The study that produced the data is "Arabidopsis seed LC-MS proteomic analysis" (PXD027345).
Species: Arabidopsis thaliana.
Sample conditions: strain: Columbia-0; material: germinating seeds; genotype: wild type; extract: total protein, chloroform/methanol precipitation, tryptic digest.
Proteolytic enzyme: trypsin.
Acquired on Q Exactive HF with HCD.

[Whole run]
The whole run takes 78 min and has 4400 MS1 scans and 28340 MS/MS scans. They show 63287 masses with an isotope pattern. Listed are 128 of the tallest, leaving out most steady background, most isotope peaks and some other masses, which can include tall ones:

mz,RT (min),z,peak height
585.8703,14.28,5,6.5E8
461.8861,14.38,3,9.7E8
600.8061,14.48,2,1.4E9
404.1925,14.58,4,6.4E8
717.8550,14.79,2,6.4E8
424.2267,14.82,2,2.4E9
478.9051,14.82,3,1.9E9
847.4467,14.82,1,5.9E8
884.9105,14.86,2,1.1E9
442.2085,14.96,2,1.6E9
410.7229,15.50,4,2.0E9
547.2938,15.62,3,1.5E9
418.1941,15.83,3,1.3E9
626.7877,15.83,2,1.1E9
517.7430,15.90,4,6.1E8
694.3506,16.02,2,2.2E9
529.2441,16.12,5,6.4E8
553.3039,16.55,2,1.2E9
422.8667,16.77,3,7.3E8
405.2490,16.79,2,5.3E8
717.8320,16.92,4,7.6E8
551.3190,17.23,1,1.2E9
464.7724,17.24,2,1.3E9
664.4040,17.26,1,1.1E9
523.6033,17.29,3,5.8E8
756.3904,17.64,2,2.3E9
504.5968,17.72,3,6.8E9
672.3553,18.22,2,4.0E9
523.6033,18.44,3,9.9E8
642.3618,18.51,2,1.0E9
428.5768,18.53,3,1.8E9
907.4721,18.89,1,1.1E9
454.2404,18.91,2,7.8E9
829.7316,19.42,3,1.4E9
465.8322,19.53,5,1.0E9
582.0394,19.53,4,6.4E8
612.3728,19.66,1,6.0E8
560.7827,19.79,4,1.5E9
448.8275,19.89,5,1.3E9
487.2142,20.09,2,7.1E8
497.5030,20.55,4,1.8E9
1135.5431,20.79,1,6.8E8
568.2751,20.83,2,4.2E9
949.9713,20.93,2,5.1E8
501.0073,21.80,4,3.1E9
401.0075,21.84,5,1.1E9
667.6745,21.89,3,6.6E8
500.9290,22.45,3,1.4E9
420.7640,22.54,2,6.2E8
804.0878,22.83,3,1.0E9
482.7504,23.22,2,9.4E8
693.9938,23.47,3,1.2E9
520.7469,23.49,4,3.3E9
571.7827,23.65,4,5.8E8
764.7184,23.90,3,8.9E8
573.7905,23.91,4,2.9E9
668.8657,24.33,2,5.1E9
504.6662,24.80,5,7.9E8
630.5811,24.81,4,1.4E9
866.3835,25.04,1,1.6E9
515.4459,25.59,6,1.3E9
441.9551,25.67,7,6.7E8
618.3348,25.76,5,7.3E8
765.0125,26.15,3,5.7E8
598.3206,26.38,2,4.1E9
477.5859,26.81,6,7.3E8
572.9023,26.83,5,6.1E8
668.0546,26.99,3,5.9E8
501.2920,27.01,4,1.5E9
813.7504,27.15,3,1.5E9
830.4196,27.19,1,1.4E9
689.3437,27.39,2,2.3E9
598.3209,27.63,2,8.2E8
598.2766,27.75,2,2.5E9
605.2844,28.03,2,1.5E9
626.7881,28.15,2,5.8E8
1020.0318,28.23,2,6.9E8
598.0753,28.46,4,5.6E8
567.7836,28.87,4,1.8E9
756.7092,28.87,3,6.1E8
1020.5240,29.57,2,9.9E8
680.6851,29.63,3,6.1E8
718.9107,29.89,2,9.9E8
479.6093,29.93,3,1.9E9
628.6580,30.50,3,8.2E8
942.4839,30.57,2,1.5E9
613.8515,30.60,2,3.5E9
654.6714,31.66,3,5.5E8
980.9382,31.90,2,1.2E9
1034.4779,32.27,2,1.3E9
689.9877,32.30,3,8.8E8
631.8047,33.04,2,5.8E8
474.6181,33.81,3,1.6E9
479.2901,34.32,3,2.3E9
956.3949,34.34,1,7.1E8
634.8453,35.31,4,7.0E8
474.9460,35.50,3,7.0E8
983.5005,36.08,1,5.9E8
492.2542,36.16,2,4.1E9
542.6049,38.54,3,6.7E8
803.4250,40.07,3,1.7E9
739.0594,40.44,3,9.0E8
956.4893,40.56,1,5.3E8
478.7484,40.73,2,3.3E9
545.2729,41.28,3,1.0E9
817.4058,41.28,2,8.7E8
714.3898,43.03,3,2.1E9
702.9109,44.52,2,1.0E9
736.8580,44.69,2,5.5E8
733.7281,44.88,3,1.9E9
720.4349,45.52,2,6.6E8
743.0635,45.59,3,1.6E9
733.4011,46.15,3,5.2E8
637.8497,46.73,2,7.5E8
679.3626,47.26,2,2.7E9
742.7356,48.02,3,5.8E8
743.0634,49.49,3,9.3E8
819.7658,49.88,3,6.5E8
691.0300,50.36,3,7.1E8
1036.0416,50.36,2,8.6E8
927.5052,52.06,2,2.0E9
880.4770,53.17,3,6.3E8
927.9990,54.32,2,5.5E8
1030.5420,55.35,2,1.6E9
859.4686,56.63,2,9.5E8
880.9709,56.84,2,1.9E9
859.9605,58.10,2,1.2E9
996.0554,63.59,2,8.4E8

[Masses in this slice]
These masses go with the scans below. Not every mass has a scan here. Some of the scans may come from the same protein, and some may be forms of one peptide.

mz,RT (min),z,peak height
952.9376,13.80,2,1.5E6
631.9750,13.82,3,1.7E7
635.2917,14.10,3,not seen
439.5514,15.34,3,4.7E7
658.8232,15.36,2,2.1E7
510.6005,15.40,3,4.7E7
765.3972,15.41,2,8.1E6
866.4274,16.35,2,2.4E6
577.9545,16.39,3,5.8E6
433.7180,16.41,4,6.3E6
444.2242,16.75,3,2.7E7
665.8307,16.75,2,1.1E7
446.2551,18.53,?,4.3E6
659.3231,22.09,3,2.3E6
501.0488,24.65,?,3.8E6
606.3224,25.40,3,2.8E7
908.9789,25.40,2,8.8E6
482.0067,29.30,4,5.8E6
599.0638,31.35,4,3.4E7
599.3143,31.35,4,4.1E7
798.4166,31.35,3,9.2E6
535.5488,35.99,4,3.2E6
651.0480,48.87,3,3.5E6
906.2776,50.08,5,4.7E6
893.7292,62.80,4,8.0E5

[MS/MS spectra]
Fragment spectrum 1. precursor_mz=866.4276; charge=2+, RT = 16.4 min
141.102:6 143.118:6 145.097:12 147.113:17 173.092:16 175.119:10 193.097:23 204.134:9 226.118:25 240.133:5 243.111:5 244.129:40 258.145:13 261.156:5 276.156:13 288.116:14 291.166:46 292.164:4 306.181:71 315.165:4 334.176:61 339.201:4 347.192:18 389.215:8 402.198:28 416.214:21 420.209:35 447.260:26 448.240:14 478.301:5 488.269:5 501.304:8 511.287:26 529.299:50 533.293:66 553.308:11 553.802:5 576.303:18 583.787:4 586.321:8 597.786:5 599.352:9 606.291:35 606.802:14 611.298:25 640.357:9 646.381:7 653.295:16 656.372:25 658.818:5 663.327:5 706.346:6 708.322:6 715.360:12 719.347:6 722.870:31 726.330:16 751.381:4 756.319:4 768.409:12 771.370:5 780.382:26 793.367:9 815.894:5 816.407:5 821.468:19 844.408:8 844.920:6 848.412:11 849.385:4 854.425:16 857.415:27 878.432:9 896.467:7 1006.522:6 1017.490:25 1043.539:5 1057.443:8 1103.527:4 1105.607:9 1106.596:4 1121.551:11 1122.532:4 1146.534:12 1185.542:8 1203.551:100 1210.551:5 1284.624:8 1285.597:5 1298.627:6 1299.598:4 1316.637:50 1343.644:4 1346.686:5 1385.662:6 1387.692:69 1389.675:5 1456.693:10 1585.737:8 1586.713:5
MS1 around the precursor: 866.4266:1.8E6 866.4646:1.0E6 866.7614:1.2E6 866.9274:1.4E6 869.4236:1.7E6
Best candidate: TADKLGEYKDYTAEK, very high, 99%
Source protein: Late embryogenesis abundant protein At3g53040 (At3g53040, Q9LF88)
Peak annotations: y1 at 147.113, y2 at 276.156, y3 at 347.192, y4 at 448.240, y5 at 611.298, y6 at 726.330, y7 at 854.425, y8 at 1017.490, y9 at 1146.534, y10 at 1203.551, y11 at 1316.637, y11^2 at 658.818, y12^2 at 722.870, y13^2 at 780.382, y14^2 at 815.894, b2 at 173.092, b3 at 288.116, b4 at 416.214, b5 at 529.299, b6 at 586.321, b7 at 715.360, b8 at 878.432, b9 at 1006.522, b10 at 1121.551, b12 at 1385.662, b13 at 1456.693, b14 at 1585.737, b14^2 at 793.367, y2-H2O at 258.145, y6-H2O at 708.322, y10-H2O at 1185.542, y11-H2O at 1298.627, y13-H2O^2 at 771.370, b5-H2O at 511.287, b10-H2O at 1103.527, a2 at 145.097, a5 at 501.304, p-H2O^2 at 857.415, int DK at 244.129, int YK at 292.164, int ADK at 315.165

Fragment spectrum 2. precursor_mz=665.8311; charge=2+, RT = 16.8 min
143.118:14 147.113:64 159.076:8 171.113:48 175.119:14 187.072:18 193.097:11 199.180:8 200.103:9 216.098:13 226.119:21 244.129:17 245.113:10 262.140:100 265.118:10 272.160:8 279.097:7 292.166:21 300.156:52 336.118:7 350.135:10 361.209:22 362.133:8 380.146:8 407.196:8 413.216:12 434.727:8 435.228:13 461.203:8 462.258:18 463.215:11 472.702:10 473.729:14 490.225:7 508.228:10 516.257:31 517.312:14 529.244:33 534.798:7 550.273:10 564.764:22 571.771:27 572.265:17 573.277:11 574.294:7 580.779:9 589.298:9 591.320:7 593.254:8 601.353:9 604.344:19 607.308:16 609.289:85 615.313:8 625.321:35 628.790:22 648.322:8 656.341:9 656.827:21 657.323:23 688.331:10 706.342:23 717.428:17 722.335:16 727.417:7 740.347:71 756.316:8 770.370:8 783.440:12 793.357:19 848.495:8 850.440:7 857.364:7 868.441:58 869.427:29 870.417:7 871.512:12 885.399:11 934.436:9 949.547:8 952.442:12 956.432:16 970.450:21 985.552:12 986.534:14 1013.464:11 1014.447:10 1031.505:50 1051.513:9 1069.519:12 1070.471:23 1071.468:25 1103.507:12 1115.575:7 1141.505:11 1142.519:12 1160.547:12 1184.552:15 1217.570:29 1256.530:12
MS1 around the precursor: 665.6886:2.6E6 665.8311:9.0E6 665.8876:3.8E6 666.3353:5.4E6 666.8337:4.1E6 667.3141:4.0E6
Best candidate: LGEYKDYTVDK, very high, 99%
Source protein: Late embryogenesis abundant protein At3g53040 (At3g53040, Q9LF88)
Peak annotations: y1 at 147.113, y2 at 262.140, y3 at 361.209, y4 at 462.258, y5 at 625.321, y6 at 740.347, y7 at 868.441, y7^2 at 434.727, y8 at 1031.505, y8^2 at 516.257, y9 at 1160.547, y9^2 at 580.779, y10 at 1217.570, y10^2 at 609.289, b2 at 171.113, b3 at 300.156, b4 at 463.215, b5 at 591.320, b6 at 706.342, b8 at 970.450, b9 at 1069.519, b10 at 1184.552, y2-H2O at 244.129, y2-NH3 at 245.113, y5-H2O at 607.308, y6-H2O at 722.335, y9-H2O^2 at 571.771, y9-NH3^2 at 572.265, b5-NH3 at 574.294, b6-H2O at 688.331, b8-H2O at 952.442, b9-H2O at 1051.513, a2 at 143.118, a3 at 272.160, p-H2O^2 at 656.827, p-NH3^2 at 657.323, int GE-CO at 159.076, int GE at 187.072, int YT at 265.118, int DY at 279.097, int YK at 292.166, int GEY at 350.135, int DYT-H2O at 362.133, int DYT at 380.146, int YKD at 407.196

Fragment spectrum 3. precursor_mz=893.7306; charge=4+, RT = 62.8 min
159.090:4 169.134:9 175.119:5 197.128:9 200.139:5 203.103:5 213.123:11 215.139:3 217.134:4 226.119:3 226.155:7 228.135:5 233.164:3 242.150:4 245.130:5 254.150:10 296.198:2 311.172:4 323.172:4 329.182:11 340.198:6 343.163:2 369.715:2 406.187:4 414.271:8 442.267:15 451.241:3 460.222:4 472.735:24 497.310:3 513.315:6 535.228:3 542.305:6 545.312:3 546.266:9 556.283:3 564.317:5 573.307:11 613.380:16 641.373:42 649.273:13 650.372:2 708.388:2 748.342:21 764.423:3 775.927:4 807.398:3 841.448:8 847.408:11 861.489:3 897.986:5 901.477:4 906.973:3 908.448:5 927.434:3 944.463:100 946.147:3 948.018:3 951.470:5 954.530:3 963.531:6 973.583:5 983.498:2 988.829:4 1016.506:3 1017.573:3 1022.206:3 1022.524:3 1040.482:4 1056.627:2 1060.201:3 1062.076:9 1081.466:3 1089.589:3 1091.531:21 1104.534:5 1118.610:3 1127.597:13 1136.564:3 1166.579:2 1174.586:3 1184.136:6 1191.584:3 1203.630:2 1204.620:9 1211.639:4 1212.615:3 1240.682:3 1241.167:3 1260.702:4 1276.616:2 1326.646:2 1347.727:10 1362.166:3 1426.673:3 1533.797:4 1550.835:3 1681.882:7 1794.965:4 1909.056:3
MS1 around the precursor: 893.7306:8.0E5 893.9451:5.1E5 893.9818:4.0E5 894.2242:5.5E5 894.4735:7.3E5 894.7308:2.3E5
Best candidate: LTNIMPGGKPISVTDKEIVEMILFPVVNEAC(+57.02)R with an M+1 precursor, very high, 99%
Source protein: Peroxisomal fatty acid beta-oxidation multifunctional protein AIM1 (AIM1, Q9ZPI6)
Peak annotations: y1 at 175.119, y3 at 406.187, y4 at 535.228, y5 at 649.273, y6 at 748.342, y7 at 847.408, y8 at 944.463, y8^2 at 472.735, y9 at 1091.531, y9^2 at 546.266, y10 at 1204.620, b2 at 215.139, b3 at 329.182, b4 at 442.267, b5 at 573.307, b18^2 at 948.018, b20^2 at 1062.076, b20^3 at 708.388, b21^2 at 1127.597, b22^2 at 1184.136, b23^2 at 1240.682, y8-NH3 at 927.434, b2-H2O at 197.128, b3-H2O at 311.172, b5-NH3 at 556.283, a4 at 414.271, a5 at 545.312, int NI-CO at 200.139, int KP at 226.155, int NI at 228.135, int IM at 245.130, int PVV at 296.198, int PGGK at 340.198, int VNE at 343.163, int TNIM at 460.222

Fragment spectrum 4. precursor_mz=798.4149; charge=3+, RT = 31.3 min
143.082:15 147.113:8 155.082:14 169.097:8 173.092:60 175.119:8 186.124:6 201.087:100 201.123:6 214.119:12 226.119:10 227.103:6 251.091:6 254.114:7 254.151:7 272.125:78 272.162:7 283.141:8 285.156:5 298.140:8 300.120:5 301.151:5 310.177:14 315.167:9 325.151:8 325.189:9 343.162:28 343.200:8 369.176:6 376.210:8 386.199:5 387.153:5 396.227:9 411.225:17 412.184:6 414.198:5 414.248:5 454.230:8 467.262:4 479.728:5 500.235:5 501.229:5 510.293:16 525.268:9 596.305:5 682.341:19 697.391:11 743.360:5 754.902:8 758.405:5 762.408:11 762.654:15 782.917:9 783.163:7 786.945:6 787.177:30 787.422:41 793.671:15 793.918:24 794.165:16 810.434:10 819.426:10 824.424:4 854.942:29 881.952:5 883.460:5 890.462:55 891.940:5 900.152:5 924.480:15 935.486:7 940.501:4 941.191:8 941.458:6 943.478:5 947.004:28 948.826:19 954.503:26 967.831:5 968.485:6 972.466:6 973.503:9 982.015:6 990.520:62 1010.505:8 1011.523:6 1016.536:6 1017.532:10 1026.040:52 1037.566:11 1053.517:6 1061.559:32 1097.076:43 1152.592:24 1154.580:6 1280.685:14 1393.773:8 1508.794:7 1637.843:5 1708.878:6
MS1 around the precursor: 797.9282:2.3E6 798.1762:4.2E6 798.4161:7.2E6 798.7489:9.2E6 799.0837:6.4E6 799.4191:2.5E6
Best candidate: AEAAASLAAEDLKDINKGDVTYK, very high, 99%
Source protein: Late embryogenesis abundant protein At3g53040 (At3g53040, Q9LF88)
Peak annotations: y1 at 147.113, y2 at 310.177, y3 at 411.225, y4 at 510.293, y6 at 682.341, y7 at 810.434, y8 at 924.480, y9 at 1037.566, y10 at 1152.592, y11 at 1280.685, y12 at 1393.773, y12^2 at 697.391, y13 at 1508.794, y13^2 at 754.902, y14 at 1637.843, y14^2 at 819.426, y15 at 1708.878, y15^2 at 854.942, y16^2 at 890.462, y17^2 at 947.004, y18^2 at 990.520, y19^2 at 1026.040, y20^2 at 1061.559, y21^2 at 1097.076, b2 at 201.087, b3 at 272.125, b4 at 343.162, b5 at 414.198, b6 at 501.229, y8-NH3^2 at 454.230, y16-NH3^2 at 881.952, y18-NH3^2 at 982.015, y19-NH3^2 at 1017.532, b3-H2O at 254.114, b4-H2O at 325.151, b7-H2O at 596.305, a2 at 173.092, a4 at 315.167, int AA at 143.082, int KG at 186.124, int SL at 201.123, int AAA at 214.119, int ASL-H2O at 254.151, int ASL at 272.162, int KGD at 301.151, int AASL at 343.200, int AAED at 387.153

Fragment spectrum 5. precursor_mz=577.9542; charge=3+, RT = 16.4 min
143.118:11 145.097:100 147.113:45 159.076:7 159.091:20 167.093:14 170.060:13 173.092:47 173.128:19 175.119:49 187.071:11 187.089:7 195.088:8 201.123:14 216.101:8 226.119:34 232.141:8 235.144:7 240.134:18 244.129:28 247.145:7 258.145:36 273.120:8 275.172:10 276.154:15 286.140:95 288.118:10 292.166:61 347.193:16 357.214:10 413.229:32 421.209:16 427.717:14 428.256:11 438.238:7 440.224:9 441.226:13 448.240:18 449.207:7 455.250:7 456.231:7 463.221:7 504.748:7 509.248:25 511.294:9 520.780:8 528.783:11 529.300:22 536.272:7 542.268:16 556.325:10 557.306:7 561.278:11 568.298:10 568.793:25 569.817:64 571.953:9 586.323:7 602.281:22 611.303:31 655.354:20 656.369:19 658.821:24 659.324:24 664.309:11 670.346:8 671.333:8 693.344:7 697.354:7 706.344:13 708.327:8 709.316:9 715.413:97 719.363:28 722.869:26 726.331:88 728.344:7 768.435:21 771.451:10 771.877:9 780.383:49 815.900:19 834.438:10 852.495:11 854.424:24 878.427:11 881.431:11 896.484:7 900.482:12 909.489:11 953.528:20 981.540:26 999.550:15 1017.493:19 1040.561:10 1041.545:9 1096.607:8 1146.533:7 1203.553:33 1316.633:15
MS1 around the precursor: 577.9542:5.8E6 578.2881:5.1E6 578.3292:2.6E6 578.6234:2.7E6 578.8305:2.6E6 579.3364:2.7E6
Same neutral mass as scan 1, at another charge and at about the same time. The peaks in common include scan 1's y8, y9, y10, y11, y11^2, y12^2, y13^2 and y14^2.
Best candidate: TADKLGEYKDYTAEK, very high, 99%
Source protein: Late embryogenesis abundant protein At3g53040 (At3g53040, Q9LF88)
Peak annotations: y1 at 147.113, y2 at 276.154, y3 at 347.193, y4 at 448.240, y5 at 611.303, y6 at 726.331, y7 at 854.424, y7^2 at 427.717, y8 at 1017.493, y8^2 at 509.248, y9 at 1146.533, y10 at 1203.553, y10^2 at 602.281, y11 at 1316.633, y11^2 at 658.821, y12^2 at 722.869, y13^2 at 780.383, y14^2 at 815.900, b2 at 173.092, b3 at 288.118, b5 at 529.300, b6 at 586.323, b8 at 878.427, b10^2 at 561.278, y2-H2O at 258.145, y6-H2O at 708.327, y13-NH3^2 at 771.877, b5-H2O at 511.294, b7-H2O at 697.354, a2 at 145.097, p-H2O^3 at 571.953, int AD-CO at 159.076, int AD at 187.071, int DK at 244.129, int YK at 292.166, int DKL at 357.214, int EYK at 421.209, int LGEY at 463.221, y11^2+i at 659.324

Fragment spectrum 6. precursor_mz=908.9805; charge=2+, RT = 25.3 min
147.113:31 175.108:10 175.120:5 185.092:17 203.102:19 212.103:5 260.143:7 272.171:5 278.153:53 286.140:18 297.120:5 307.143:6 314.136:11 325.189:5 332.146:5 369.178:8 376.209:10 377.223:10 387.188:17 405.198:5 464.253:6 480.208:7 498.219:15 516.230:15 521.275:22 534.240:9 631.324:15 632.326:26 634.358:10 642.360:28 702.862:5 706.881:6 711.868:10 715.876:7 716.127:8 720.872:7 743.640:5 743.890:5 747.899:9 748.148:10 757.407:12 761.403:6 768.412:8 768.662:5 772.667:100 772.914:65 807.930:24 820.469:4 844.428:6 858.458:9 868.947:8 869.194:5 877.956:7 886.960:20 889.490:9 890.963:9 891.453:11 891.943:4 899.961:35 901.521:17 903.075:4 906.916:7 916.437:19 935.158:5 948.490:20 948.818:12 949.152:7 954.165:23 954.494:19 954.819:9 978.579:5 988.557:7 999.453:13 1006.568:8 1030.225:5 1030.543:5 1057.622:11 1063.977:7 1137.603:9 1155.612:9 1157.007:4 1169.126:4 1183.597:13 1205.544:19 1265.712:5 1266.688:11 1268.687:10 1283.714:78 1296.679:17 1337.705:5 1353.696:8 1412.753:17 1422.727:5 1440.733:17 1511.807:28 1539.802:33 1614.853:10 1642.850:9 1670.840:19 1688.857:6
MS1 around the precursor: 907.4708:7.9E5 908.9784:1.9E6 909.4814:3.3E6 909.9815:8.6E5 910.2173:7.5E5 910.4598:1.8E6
Best candidate: TTTTEPERPGLIGSVMK, very high, 99%
Source protein: Late embryogenesis abundant protein At3g53040 (At3g53040, Q9LF88)
Peak annotations: y1 at 147.113, y2 at 278.153, y3 at 377.223, y4 at 464.253, y5 at 521.275, y6 at 634.358, y9 at 901.521, y10 at 1057.622, y12 at 1283.714, y12^2 at 642.360, y13 at 1412.753, y13^2 at 706.881, y14^2 at 757.407, y15 at 1614.853, y15^2 at 807.930, y16^2 at 858.458, b2 at 203.102, b4 at 405.198, b5 at 534.240, b8 at 916.437, b11 at 1183.597, b12 at 1296.679, b13 at 1353.696, b14 at 1440.733, b14^2 at 720.872, b15 at 1539.802, b16 at 1670.840, y2-H2O at 260.143, y12-H2O at 1265.712, y12-NH3 at 1266.688, b2-H2O at 185.092, b3-H2O at 286.140, b4-H2O at 387.188, b5-H2O at 516.230, b14-H2O at 1422.727, b14-H2O^2 at 711.868, b15-H2O^2 at 761.403, a2 at 175.108, a12 at 1268.687, a15 at 1511.807, a16 at 1642.850, int TTE-H2O at 314.136, int TTE at 332.146

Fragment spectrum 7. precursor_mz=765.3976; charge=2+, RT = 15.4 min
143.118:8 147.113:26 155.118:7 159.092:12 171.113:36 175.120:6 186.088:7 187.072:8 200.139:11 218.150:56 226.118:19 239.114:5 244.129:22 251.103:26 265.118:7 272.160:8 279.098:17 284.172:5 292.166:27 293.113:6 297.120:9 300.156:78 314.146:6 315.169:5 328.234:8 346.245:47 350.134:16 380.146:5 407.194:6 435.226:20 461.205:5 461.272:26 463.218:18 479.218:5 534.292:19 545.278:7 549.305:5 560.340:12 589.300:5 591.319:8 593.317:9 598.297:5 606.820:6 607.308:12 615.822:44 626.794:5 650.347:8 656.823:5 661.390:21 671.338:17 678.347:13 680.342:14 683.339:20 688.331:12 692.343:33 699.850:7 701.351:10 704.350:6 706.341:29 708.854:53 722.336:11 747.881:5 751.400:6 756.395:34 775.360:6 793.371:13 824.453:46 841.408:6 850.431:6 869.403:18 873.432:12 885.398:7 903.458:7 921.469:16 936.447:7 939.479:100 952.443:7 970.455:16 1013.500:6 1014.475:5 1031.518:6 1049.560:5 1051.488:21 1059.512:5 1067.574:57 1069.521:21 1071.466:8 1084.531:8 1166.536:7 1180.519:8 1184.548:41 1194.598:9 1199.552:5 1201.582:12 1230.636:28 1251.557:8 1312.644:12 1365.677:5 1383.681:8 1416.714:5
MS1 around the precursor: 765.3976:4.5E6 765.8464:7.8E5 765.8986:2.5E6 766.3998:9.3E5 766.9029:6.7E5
Against scan 2, this peptide measures about 199.13 Da heavier. The peaks in common include scan 2's b3, b4, b5, b6, b8, b9, b10 and y1. Shifted by that mass: scan 2's y2 to 461.272 (y4 here), y3 to 560.340 (y5 here), y4 to 661.390 (y6 here), y5 to 824.453 (y7 here), y6 to 939.479 (y8 here).
Best candidate: LGEYKDYTVDKAK, very high, 99%
Source protein: Late embryogenesis abundant protein At3g53040 (At3g53040, Q9LF88)
Peak annotations: y1 at 147.113, y2 at 218.150, y3 at 346.245, y4 at 461.272, y5 at 560.340, y6 at 661.390, y7 at 824.453, y8 at 939.479, y9 at 1067.574, y9^2 at 534.292, y10 at 1230.636, y10^2 at 615.822, y11^2 at 680.342, y12 at 1416.714, y12^2 at 708.854, b2 at 171.113, b3 at 300.156, b4 at 463.218, b5 at 591.319, b6 at 706.341, b7 at 869.403, b8 at 970.455, b9 at 1069.521, b10 at 1184.548, b11 at 1312.644, b11^2 at 656.823, b12 at 1383.681, b12^2 at 692.343, y2-H2O at 200.139, y3-H2O at 328.234, y8-H2O at 921.469, y9-H2O at 1049.560, y10-H2O^2 at 606.820, y10-NH3^2 at 607.308, y11-H2O^2 at 671.338, y12-H2O^2 at 699.850, b6-H2O at 688.331, b8-H2O at 952.443, b10-H2O at 1166.536, b12-H2O at 1365.677, b12-H2O^2 at 683.339, a2 at 143.118, a3 at 272.160, a4 at 435.226, a6 at 678.347, a7 at 841.408, p-H2O^2 at 756.395, int GE at 187.072, int KD at 244.129, int DY-CO at 251.103, int YT at 265.118, int DY at 279.098, int YK at 292.166, int EY at 293.113, int DKA at 315.169, int GEY at 350.134, int DYT at 380.146, int YKD at 407.194, int DYTV at 479.218

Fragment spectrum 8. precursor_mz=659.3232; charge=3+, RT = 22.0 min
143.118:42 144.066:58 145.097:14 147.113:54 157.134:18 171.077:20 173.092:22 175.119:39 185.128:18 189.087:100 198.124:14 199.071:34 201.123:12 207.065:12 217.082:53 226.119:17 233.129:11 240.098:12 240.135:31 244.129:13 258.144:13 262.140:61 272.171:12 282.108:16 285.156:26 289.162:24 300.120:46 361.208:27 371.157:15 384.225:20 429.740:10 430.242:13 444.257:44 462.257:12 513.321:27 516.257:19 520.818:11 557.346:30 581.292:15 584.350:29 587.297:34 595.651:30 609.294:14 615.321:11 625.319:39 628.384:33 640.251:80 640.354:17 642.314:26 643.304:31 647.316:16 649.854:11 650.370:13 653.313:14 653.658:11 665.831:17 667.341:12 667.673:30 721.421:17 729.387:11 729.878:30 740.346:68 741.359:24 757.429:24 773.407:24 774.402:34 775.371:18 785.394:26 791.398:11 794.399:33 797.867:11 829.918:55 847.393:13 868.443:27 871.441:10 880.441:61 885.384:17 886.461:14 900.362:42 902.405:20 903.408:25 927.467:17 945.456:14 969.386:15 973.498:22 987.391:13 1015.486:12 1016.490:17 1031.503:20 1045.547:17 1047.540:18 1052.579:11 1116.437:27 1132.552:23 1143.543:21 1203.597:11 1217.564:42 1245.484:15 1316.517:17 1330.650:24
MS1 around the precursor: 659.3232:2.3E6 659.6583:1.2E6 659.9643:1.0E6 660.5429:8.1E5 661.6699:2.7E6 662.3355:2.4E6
Compared with scan 2, the neutral mass is about 645.30 Da heavier. The peaks in common include scan 2's y4, y5, y6, y7, y8, y8^2, y10 and y10^2. Shifted by that mass: that scan's b3 to 945.456 (b9 here).
Best candidate: DTTAEKLGEYKDYTVDK, very high, 99%
Source protein: Late embryogenesis abundant protein At3g53040 (At3g53040, Q9LF88)
Peak annotations: y1 at 147.113, y2 at 262.140, y3 at 361.208, y4 at 462.257, y5 at 625.319, y6 at 740.346, y7 at 868.443, y8 at 1031.503, y8^2 at 516.257, y10 at 1217.564, y10^2 at 609.294, y11 at 1330.650, y11^2 at 665.831, y12^2 at 729.878, y13^2 at 794.399, y14^2 at 829.918, y15^2 at 880.441, y15^3 at 587.297, b2 at 217.082, b9 at 945.456, y2-H2O at 244.129, y13-H2O^2 at 785.394, y15-H2O^2 at 871.441, b2-H2O at 199.071, b3-H2O at 300.120, b4-H2O at 371.157, a2 at 189.087, p-H2O^3 at 653.313

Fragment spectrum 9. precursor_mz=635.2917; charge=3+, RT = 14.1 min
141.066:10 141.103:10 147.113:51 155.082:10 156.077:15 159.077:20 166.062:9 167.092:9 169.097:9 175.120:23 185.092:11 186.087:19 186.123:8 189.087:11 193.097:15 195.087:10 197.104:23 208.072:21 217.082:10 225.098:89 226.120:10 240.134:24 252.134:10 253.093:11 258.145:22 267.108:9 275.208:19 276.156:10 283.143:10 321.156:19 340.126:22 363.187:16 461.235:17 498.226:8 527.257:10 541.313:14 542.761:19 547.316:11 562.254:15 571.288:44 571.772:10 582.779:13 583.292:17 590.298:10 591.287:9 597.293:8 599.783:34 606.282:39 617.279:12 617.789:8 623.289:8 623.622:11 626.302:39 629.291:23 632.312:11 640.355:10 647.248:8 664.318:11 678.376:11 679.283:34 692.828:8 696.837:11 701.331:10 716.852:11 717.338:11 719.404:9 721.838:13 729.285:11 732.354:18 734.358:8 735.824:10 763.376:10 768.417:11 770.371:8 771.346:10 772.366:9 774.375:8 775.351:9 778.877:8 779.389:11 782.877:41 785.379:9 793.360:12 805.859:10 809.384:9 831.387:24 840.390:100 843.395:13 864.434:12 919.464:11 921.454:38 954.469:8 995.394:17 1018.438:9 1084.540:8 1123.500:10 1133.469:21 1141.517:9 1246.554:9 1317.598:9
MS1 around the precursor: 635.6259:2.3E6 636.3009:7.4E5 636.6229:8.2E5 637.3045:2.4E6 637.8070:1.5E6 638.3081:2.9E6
Best candidate: SHDTAESTREGADIASEK, very high, 99%
Source protein: Late embryogenesis abundant protein At3g53040 (At3g53040, Q9LF88)
Peak annotations: y1 at 147.113, y2 at 276.156, y3 at 363.187, y12^2 at 632.312, y13^2 at 696.837, y14^2 at 732.354, y15^2 at 782.877, y16^2 at 840.390, y17^3 at 606.282, b2 at 225.098, b3 at 340.126, b13^2 at 679.283, b14^2 at 735.824, b15^2 at 771.346, y2-H2O at 258.145, y16-H2O^2 at 831.387, b16-H2O^2 at 805.859, a2 at 197.104, p-H2O^3 at 629.291

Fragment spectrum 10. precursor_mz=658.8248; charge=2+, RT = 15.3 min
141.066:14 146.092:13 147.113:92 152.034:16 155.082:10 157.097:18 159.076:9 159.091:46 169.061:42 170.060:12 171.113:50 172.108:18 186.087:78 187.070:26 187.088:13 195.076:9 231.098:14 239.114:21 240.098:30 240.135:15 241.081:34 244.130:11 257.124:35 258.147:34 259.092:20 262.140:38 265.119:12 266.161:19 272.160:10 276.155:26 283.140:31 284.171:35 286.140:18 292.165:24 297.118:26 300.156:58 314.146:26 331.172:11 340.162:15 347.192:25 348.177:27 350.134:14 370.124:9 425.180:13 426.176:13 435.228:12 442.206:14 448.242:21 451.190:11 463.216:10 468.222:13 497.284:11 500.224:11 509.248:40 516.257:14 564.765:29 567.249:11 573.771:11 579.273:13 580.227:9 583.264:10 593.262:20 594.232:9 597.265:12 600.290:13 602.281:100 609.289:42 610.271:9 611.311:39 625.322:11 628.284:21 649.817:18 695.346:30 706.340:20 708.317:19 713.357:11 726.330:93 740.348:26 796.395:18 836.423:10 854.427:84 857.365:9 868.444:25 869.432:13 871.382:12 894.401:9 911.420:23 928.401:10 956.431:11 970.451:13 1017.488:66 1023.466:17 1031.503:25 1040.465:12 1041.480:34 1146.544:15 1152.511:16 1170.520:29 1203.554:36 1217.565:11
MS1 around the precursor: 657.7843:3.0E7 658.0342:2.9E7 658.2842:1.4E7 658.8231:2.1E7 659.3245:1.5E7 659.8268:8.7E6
Relative to scan 1, this peptide measures about 415.21 Da lighter. Recurring here: scan 1's y1, y2, y3, y4, y6, y7, y8 and y10. Moved by the same mass: that scan's b6 to 171.113 (b2 here), b7 to 300.156 (b3 here), b8 to 463.216 (b4 here), b10 to 706.340 (b6 here), b12 to 970.451 (b8 here).
Best candidate: LGEYKDYTAEK, very high, 99%
Source protein: Late embryogenesis abundant protein At3g53040 (At3g53040, Q9LF88)
Peak annotations: y1 at 147.113, y2 at 276.155, y3 at 347.192, y4 at 448.242, y6 at 726.330, y7 at 854.427, y8 at 1017.488, y8^2 at 509.248, y9^2 at 573.771, y10 at 1203.554, y10^2 at 602.281, b2 at 171.113, b3 at 300.156, b4 at 463.216, b6 at 706.340, b8 at 970.451, b9 at 1041.480, b10 at 1170.520, y2-H2O at 258.147, y6-H2O at 708.317, y7-H2O at 836.423, y9-H2O^2 at 564.765, b10-H2O at 1152.511, a3 at 272.160, p-H2O^2 at 649.817, int GE-CO at 159.076, int GE-H2O at 169.061, int GE at 187.070, int KD at 244.130, int YT at 265.119, int YK at 292.165, int GEY at 350.134

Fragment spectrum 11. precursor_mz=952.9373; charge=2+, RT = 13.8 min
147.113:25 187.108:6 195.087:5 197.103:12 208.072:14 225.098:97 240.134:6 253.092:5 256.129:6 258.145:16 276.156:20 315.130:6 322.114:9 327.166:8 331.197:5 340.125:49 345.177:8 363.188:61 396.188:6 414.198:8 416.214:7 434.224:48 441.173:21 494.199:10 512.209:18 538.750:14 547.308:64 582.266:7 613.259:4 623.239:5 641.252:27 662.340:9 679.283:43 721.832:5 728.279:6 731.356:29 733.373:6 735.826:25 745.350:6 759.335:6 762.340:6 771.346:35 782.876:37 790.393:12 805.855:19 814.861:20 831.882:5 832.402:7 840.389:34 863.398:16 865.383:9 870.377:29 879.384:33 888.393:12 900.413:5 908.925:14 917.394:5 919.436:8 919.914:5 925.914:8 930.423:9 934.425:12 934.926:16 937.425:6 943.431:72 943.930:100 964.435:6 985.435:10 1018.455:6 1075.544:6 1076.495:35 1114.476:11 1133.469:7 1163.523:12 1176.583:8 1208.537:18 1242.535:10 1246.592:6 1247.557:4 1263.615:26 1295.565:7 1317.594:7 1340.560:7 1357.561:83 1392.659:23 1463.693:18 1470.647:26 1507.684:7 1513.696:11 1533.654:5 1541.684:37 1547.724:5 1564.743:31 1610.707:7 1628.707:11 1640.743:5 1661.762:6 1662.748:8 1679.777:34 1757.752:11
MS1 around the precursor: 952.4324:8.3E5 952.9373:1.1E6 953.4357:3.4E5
Best candidate: SHDTAESTREGADIASEK with an M+1 precursor, very high, 99%
Source protein: Late embryogenesis abundant protein At3g53040 (At3g53040, Q9LF88)
Peak annotations: y1 at 147.113, y2 at 276.156, y3 at 363.188, y4 at 434.224, y5 at 547.308, y6 at 662.340, y7 at 733.373, y8 at 790.393, y9 at 919.436, y10 at 1075.544, y11 at 1176.583, y12 at 1263.615, y13 at 1392.659, y14 at 1463.693, y15 at 1564.743, y15^2 at 782.876, y16 at 1679.777, y16^2 at 840.389, y17^2 at 908.925, b2 at 225.098, b3 at 340.125, b4 at 441.173, b5 at 512.209, b6 at 641.252, b7 at 728.279, b9 at 985.435, b10 at 1114.476, b12 at 1242.535, b13 at 1357.561, b13^2 at 679.283, b14 at 1470.647, b14^2 at 735.826, b15 at 1541.684, b15^2 at 771.346, b16 at 1628.707, b16^2 at 814.861, b17 at 1757.752, b17^2 at 879.384, y2-H2O at 258.145, y3-H2O at 345.177, y4-H2O at 416.214, y12-NH3 at 1246.592, y15-NH3 at 1547.724, y16-H2O at 1661.762, y16-NH3 at 1662.748, y16-NH3^2 at 831.882, y17-NH3^2 at 900.413, b3-H2O at 322.114, b5-H2O at 494.199, b6-H2O at 623.239, b12-NH3^2 at 613.259, b15-H2O^2 at 762.340, b16-H2O at 1610.707, b16-H2O^2 at 805.855, b17-H2O^2 at 870.377, a2 at 197.103, a15 at 1513.696, p-H2O^2 at 943.431, p-NH3^2 at 943.930, int HD at 253.092

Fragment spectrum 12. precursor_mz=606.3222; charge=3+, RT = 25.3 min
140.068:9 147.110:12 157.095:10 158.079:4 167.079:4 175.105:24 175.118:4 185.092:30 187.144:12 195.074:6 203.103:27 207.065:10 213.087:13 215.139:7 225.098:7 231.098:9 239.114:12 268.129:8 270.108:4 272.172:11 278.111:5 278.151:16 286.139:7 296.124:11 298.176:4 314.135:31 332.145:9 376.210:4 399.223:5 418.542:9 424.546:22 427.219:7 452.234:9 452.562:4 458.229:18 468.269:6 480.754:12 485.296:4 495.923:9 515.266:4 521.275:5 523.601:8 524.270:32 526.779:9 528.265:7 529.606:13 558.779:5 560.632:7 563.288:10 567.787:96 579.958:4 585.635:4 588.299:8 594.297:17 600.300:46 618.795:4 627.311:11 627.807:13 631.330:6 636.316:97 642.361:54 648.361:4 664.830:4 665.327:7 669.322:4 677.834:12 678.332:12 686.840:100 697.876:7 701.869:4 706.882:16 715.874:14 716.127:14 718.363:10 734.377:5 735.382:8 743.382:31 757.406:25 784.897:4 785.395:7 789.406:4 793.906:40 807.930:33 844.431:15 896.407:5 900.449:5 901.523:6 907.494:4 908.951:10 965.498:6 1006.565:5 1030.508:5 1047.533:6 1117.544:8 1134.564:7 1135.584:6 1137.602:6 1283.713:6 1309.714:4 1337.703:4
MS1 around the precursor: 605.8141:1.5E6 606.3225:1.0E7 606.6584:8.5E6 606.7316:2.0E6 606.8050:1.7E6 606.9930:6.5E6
The same neutral mass as scan 6, at another charge and at about the same time. Recurring here: that scan's y2, y5, y9, y12, y12^2, y13^2, y14^2 and y15^2.
Best candidate: TTTTEPERPGLIGSVMK, very high, 99%
Source protein: Late embryogenesis abundant protein At3g53040 (At3g53040, Q9LF88)
Peak annotations: y1 at 147.110, y2 at 278.151, y5 at 521.275, y9 at 901.523, y12 at 1283.713, y12^2 at 642.361, y13^2 at 706.882, y14^2 at 757.406, y15^2 at 807.930, b2 at 203.103, y13-H2O^2 at 697.876, b2-H2O at 185.092, b3-H2O at 286.139, a2 at 175.105

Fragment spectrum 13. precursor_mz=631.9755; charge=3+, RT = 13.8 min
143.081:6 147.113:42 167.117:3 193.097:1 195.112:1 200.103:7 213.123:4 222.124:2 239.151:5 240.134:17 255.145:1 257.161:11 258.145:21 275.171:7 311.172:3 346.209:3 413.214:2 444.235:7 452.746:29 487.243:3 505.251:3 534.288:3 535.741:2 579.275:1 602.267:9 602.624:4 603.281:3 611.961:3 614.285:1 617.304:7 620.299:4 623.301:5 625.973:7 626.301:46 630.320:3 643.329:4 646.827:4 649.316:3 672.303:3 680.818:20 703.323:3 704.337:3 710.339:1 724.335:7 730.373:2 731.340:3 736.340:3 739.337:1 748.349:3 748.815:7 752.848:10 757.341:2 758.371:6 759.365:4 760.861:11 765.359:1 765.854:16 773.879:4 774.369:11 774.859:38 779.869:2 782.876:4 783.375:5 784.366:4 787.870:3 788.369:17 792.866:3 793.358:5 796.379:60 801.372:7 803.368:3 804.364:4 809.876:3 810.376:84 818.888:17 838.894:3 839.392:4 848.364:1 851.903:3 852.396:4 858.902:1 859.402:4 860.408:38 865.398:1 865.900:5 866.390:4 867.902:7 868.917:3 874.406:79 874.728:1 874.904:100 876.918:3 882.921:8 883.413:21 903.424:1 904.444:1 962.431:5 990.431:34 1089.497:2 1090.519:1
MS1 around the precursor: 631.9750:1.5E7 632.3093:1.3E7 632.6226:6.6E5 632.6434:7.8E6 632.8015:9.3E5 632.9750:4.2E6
Best candidate: AAGMRDTTGEVRDSTAQK, very high, 99%
Source protein: Late embryogenesis abundant protein At3g53040 (At3g53040, Q9LF88)
Peak annotations: y1 at 147.113, y2 at 275.171, y3 at 346.209, y5 at 534.288, y6 at 649.316, y8^2 at 452.746, y12^2 at 646.827, y13^2 at 704.337, b2 at 143.081, b3 at 200.103, b5 at 487.243, b6 at 602.267, b7 at 703.323, b8 at 804.364, b10 at 990.431, b11 at 1089.497, b12^2 at 623.301, b13^2 at 680.818, b14^2 at 724.335, b15^2 at 774.859, b16^2 at 810.376, b17^2 at 874.406, y2-H2O at 257.161, y2-NH3 at 258.145, y8-NH3^2 at 444.235, y14-NH3^2 at 773.879, y15-NH3^2 at 839.392, y16-NH3^2 at 867.902, y17-NH3^2 at 903.424, b13-NH3^2 at 672.303, b15-H2O^2 at 765.854, b16-H2O^2 at 801.372, b17-H2O^2 at 865.398, b17-NH3^2 at 865.900, a10 at 962.431, p-H2O^3 at 625.973, p-NH3^3 at 626.301, b17^2+i at 874.904

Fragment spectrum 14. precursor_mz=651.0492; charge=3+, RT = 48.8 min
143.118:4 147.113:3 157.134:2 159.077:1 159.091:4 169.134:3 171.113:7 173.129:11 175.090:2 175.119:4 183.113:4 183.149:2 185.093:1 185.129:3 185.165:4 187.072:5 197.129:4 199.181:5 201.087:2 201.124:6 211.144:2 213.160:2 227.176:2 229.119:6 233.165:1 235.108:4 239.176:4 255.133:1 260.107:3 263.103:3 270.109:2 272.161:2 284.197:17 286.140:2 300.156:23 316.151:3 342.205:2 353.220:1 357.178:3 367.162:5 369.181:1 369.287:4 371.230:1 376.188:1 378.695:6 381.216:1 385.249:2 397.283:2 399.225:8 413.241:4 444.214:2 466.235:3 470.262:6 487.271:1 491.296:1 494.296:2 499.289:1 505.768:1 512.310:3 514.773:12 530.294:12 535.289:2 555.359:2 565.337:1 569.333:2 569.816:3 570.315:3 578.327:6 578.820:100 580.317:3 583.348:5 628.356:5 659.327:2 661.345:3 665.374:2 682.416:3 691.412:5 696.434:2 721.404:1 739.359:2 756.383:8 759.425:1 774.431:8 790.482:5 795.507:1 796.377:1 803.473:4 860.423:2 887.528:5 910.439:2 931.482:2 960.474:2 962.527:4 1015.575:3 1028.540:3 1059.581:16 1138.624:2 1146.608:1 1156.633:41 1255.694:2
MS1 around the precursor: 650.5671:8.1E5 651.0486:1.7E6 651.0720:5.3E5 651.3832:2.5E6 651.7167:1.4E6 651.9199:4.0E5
Best candidate: LGLIDALVPPGDVLSTSRK, very high, 99%
Source protein: Peroxisomal fatty acid beta-oxidation multifunctional protein AIM1 (AIM1, Q9ZPI6)
Peak annotations: y1 at 147.113, y4 at 491.296, y5 at 578.327, y6 at 691.412, y7 at 790.482, y9 at 962.527, y10 at 1059.581, y10^2 at 530.294, y11 at 1156.633, y11^2 at 578.820, y12 at 1255.694, y12^2 at 628.356, b2 at 171.113, b3 at 284.197, b4 at 397.283, b5 at 512.310, b6 at 583.348, b7 at 696.434, b8 at 795.507, y11-H2O at 1138.624, y11-H2O^2 at 569.816, b5-H2O at 494.296, b6-H2O at 565.337, a2 at 143.118, a4 at 369.287, int AL-CO at 157.134, int DA-CO at 159.077, int VP-CO at 169.134, int LS-CO at 173.129, int LS-H2O at 183.113, int AL at 185.129, int LV-CO at 185.165, int DA at 187.072, int VP at 197.129, int LI-CO at 199.181, int LS at 201.124, int LV at 213.160, int LI at 227.176, int ID at 229.119, int PGD at 270.109, int IDA at 300.156, int LID at 342.205, int PPGD at 367.162, int GLID at 399.225, int LIDA at 413.241, y11-H2O^2+i at 570.315

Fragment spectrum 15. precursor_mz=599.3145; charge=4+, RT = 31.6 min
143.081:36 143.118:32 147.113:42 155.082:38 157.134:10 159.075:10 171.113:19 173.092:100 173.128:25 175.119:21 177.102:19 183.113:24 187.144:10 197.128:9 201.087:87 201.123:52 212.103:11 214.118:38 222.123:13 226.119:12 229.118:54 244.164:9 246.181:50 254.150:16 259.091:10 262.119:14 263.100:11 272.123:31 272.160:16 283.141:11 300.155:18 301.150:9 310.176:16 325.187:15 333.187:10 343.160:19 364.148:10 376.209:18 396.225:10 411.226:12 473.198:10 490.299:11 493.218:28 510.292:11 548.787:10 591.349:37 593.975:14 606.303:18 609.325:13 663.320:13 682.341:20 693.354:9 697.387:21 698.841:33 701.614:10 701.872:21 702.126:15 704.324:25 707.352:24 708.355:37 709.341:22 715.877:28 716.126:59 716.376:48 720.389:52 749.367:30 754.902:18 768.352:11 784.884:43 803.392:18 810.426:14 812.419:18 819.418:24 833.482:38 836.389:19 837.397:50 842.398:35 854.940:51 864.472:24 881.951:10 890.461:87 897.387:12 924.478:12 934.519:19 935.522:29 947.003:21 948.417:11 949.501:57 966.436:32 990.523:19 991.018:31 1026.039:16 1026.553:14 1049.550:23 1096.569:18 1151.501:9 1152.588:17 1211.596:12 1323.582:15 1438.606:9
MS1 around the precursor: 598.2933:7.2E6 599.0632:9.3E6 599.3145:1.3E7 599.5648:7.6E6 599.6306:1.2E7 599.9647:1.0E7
Best candidate: AEAAASLAAEDLKDINKGDVTYK with an M+1 precursor, very high, 99%
Source protein: Late embryogenesis abundant protein At3g53040 (At3g53040, Q9LF88)
Peak annotations: y1 at 147.113, y2 at 310.176, y3 at 411.226, y4 at 510.292, y6 at 682.341, y7 at 810.426, y8 at 924.478, y10 at 1152.588, y12^2 at 697.387, y13^2 at 754.902, y14^2 at 819.418, y15^2 at 854.940, y16^2 at 890.461, y16^3 at 593.975, y17^2 at 947.003, y18^2 at 990.523, y19^2 at 1026.039, b2 at 201.087, b3 at 272.123, b4 at 343.160, y16-NH3^2 at 881.951, a2 at 173.092, int AAA at 214.118, int ASL-H2O at 254.150, int ASL at 272.160, int KGD at 301.150, y18^2+i at 991.018

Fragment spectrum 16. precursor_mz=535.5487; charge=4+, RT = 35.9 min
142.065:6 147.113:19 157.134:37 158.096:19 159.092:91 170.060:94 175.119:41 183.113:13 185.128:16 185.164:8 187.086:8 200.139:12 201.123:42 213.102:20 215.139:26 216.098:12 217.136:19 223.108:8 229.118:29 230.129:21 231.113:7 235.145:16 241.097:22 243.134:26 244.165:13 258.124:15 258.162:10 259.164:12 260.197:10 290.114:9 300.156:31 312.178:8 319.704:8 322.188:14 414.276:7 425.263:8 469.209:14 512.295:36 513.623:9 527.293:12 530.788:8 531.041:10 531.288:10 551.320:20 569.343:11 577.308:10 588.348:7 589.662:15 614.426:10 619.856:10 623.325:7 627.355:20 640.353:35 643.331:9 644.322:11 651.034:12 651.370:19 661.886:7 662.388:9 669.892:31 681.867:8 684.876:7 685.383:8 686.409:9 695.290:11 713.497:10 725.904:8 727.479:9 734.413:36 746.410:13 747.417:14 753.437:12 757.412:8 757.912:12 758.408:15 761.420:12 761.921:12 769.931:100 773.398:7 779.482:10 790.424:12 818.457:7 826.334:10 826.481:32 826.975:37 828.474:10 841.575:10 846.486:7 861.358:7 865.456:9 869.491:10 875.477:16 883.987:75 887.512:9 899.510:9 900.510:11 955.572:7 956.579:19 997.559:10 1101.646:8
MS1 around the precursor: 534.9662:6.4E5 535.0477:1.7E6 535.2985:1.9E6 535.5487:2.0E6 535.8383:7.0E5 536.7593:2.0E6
Best candidate: WALDIAEGRKPFLQSLHR with an M+2 precursor, very high, 99%
Source protein: Peroxisomal fatty acid beta-oxidation multifunctional protein AIM1 (AIM1, Q9ZPI6)
Peak annotations: y1 at 175.119, y2 at 312.178, y3 at 425.263, y4 at 512.295, y5 at 640.353, y6 at 753.437, y7 at 900.510, y8 at 997.559, y11^2 at 669.892, y12^2 at 734.413, y13^2 at 769.931, y13^3 at 513.623, y14^2 at 826.481, y14^3 at 551.320, y15^2 at 883.987, y15^3 at 589.662, y16^3 at 627.355, y17^3 at 651.034, b2 at 258.124, y5-NH3 at 623.325, y12-NH3^2 at 725.904, y13-NH3^2 at 761.420, y15-NH3^2 at 875.477, a2 at 230.129, p-NH3^4 at 530.788, int ALD at 300.156, immonium W at 159.092, p-NH3^4+i at 531.041, p-NH3^4+2i at 531.288, y17^3+i at 651.370, y13-NH3^2+i at 761.921

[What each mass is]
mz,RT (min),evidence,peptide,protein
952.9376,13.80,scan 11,SHDTAESTREGADIASEK with an M+1 precursor,At3g53040
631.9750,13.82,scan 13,AAGMRDTTGEVRDSTAQK,At3g53040
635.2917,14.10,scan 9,SHDTAESTREGADIASEK,At3g53040
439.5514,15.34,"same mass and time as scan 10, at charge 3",LGEYKDYTAEK,At3g53040
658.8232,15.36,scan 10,LGEYKDYTAEK,At3g53040
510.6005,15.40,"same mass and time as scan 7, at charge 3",LGEYKDYTVDKAK,At3g53040
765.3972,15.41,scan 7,LGEYKDYTVDKAK,At3g53040
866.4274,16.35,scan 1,TADKLGEYKDYTAEK,At3g53040
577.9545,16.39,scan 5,TADKLGEYKDYTAEK,At3g53040
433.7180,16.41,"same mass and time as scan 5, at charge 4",TADKLGEYKDYTAEK,At3g53040
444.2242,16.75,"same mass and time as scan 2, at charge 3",LGEYKDYTVDK,At3g53040
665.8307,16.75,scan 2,LGEYKDYTVDK,At3g53040
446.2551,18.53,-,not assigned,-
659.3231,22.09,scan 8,DTTAEKLGEYKDYTVDK,At3g53040
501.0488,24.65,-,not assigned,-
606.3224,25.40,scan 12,TTTTEPERPGLIGSVMK,At3g53040
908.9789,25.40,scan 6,TTTTEPERPGLIGSVMK,At3g53040
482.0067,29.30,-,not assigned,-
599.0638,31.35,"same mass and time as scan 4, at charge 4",AEAAASLAAEDLKDINKGDVTYK,At3g53040
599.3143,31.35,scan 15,AEAAASLAAEDLKDINKGDVTYK with an M+1 precursor,At3g53040
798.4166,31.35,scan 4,AEAAASLAAEDLKDINKGDVTYK,At3g53040
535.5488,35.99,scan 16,WALDIAEGRKPFLQSLHR with an M+2 precursor,AIM1
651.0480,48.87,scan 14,LGLIDALVPPGDVLSTSRK,AIM1
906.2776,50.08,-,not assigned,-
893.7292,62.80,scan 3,LTNIMPGGKPISVTDKEIVEMILFPVVNEAC(+57.02)R with an M+1 precursor,AIM1

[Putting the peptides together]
- Scans 1, 2, 4, 5, 6, 7, 8, 9, 10, 11, 12, 13 and 15: 9 peptides of Late embryogenesis abundant protein At3g53040 (At3g53040, Q9LF88). These scans cover residues 17-39, 44-60, 73-108, 171-185 and 191-209 of its 479 residues.
- Scans 3, 14 and 16: 3 peptides of Peroxisomal fatty acid beta-oxidation multifunctional protein AIM1 (AIM1, Q9ZPI6). These scans cover residues 178-214 and 607-638 of its 721 residues.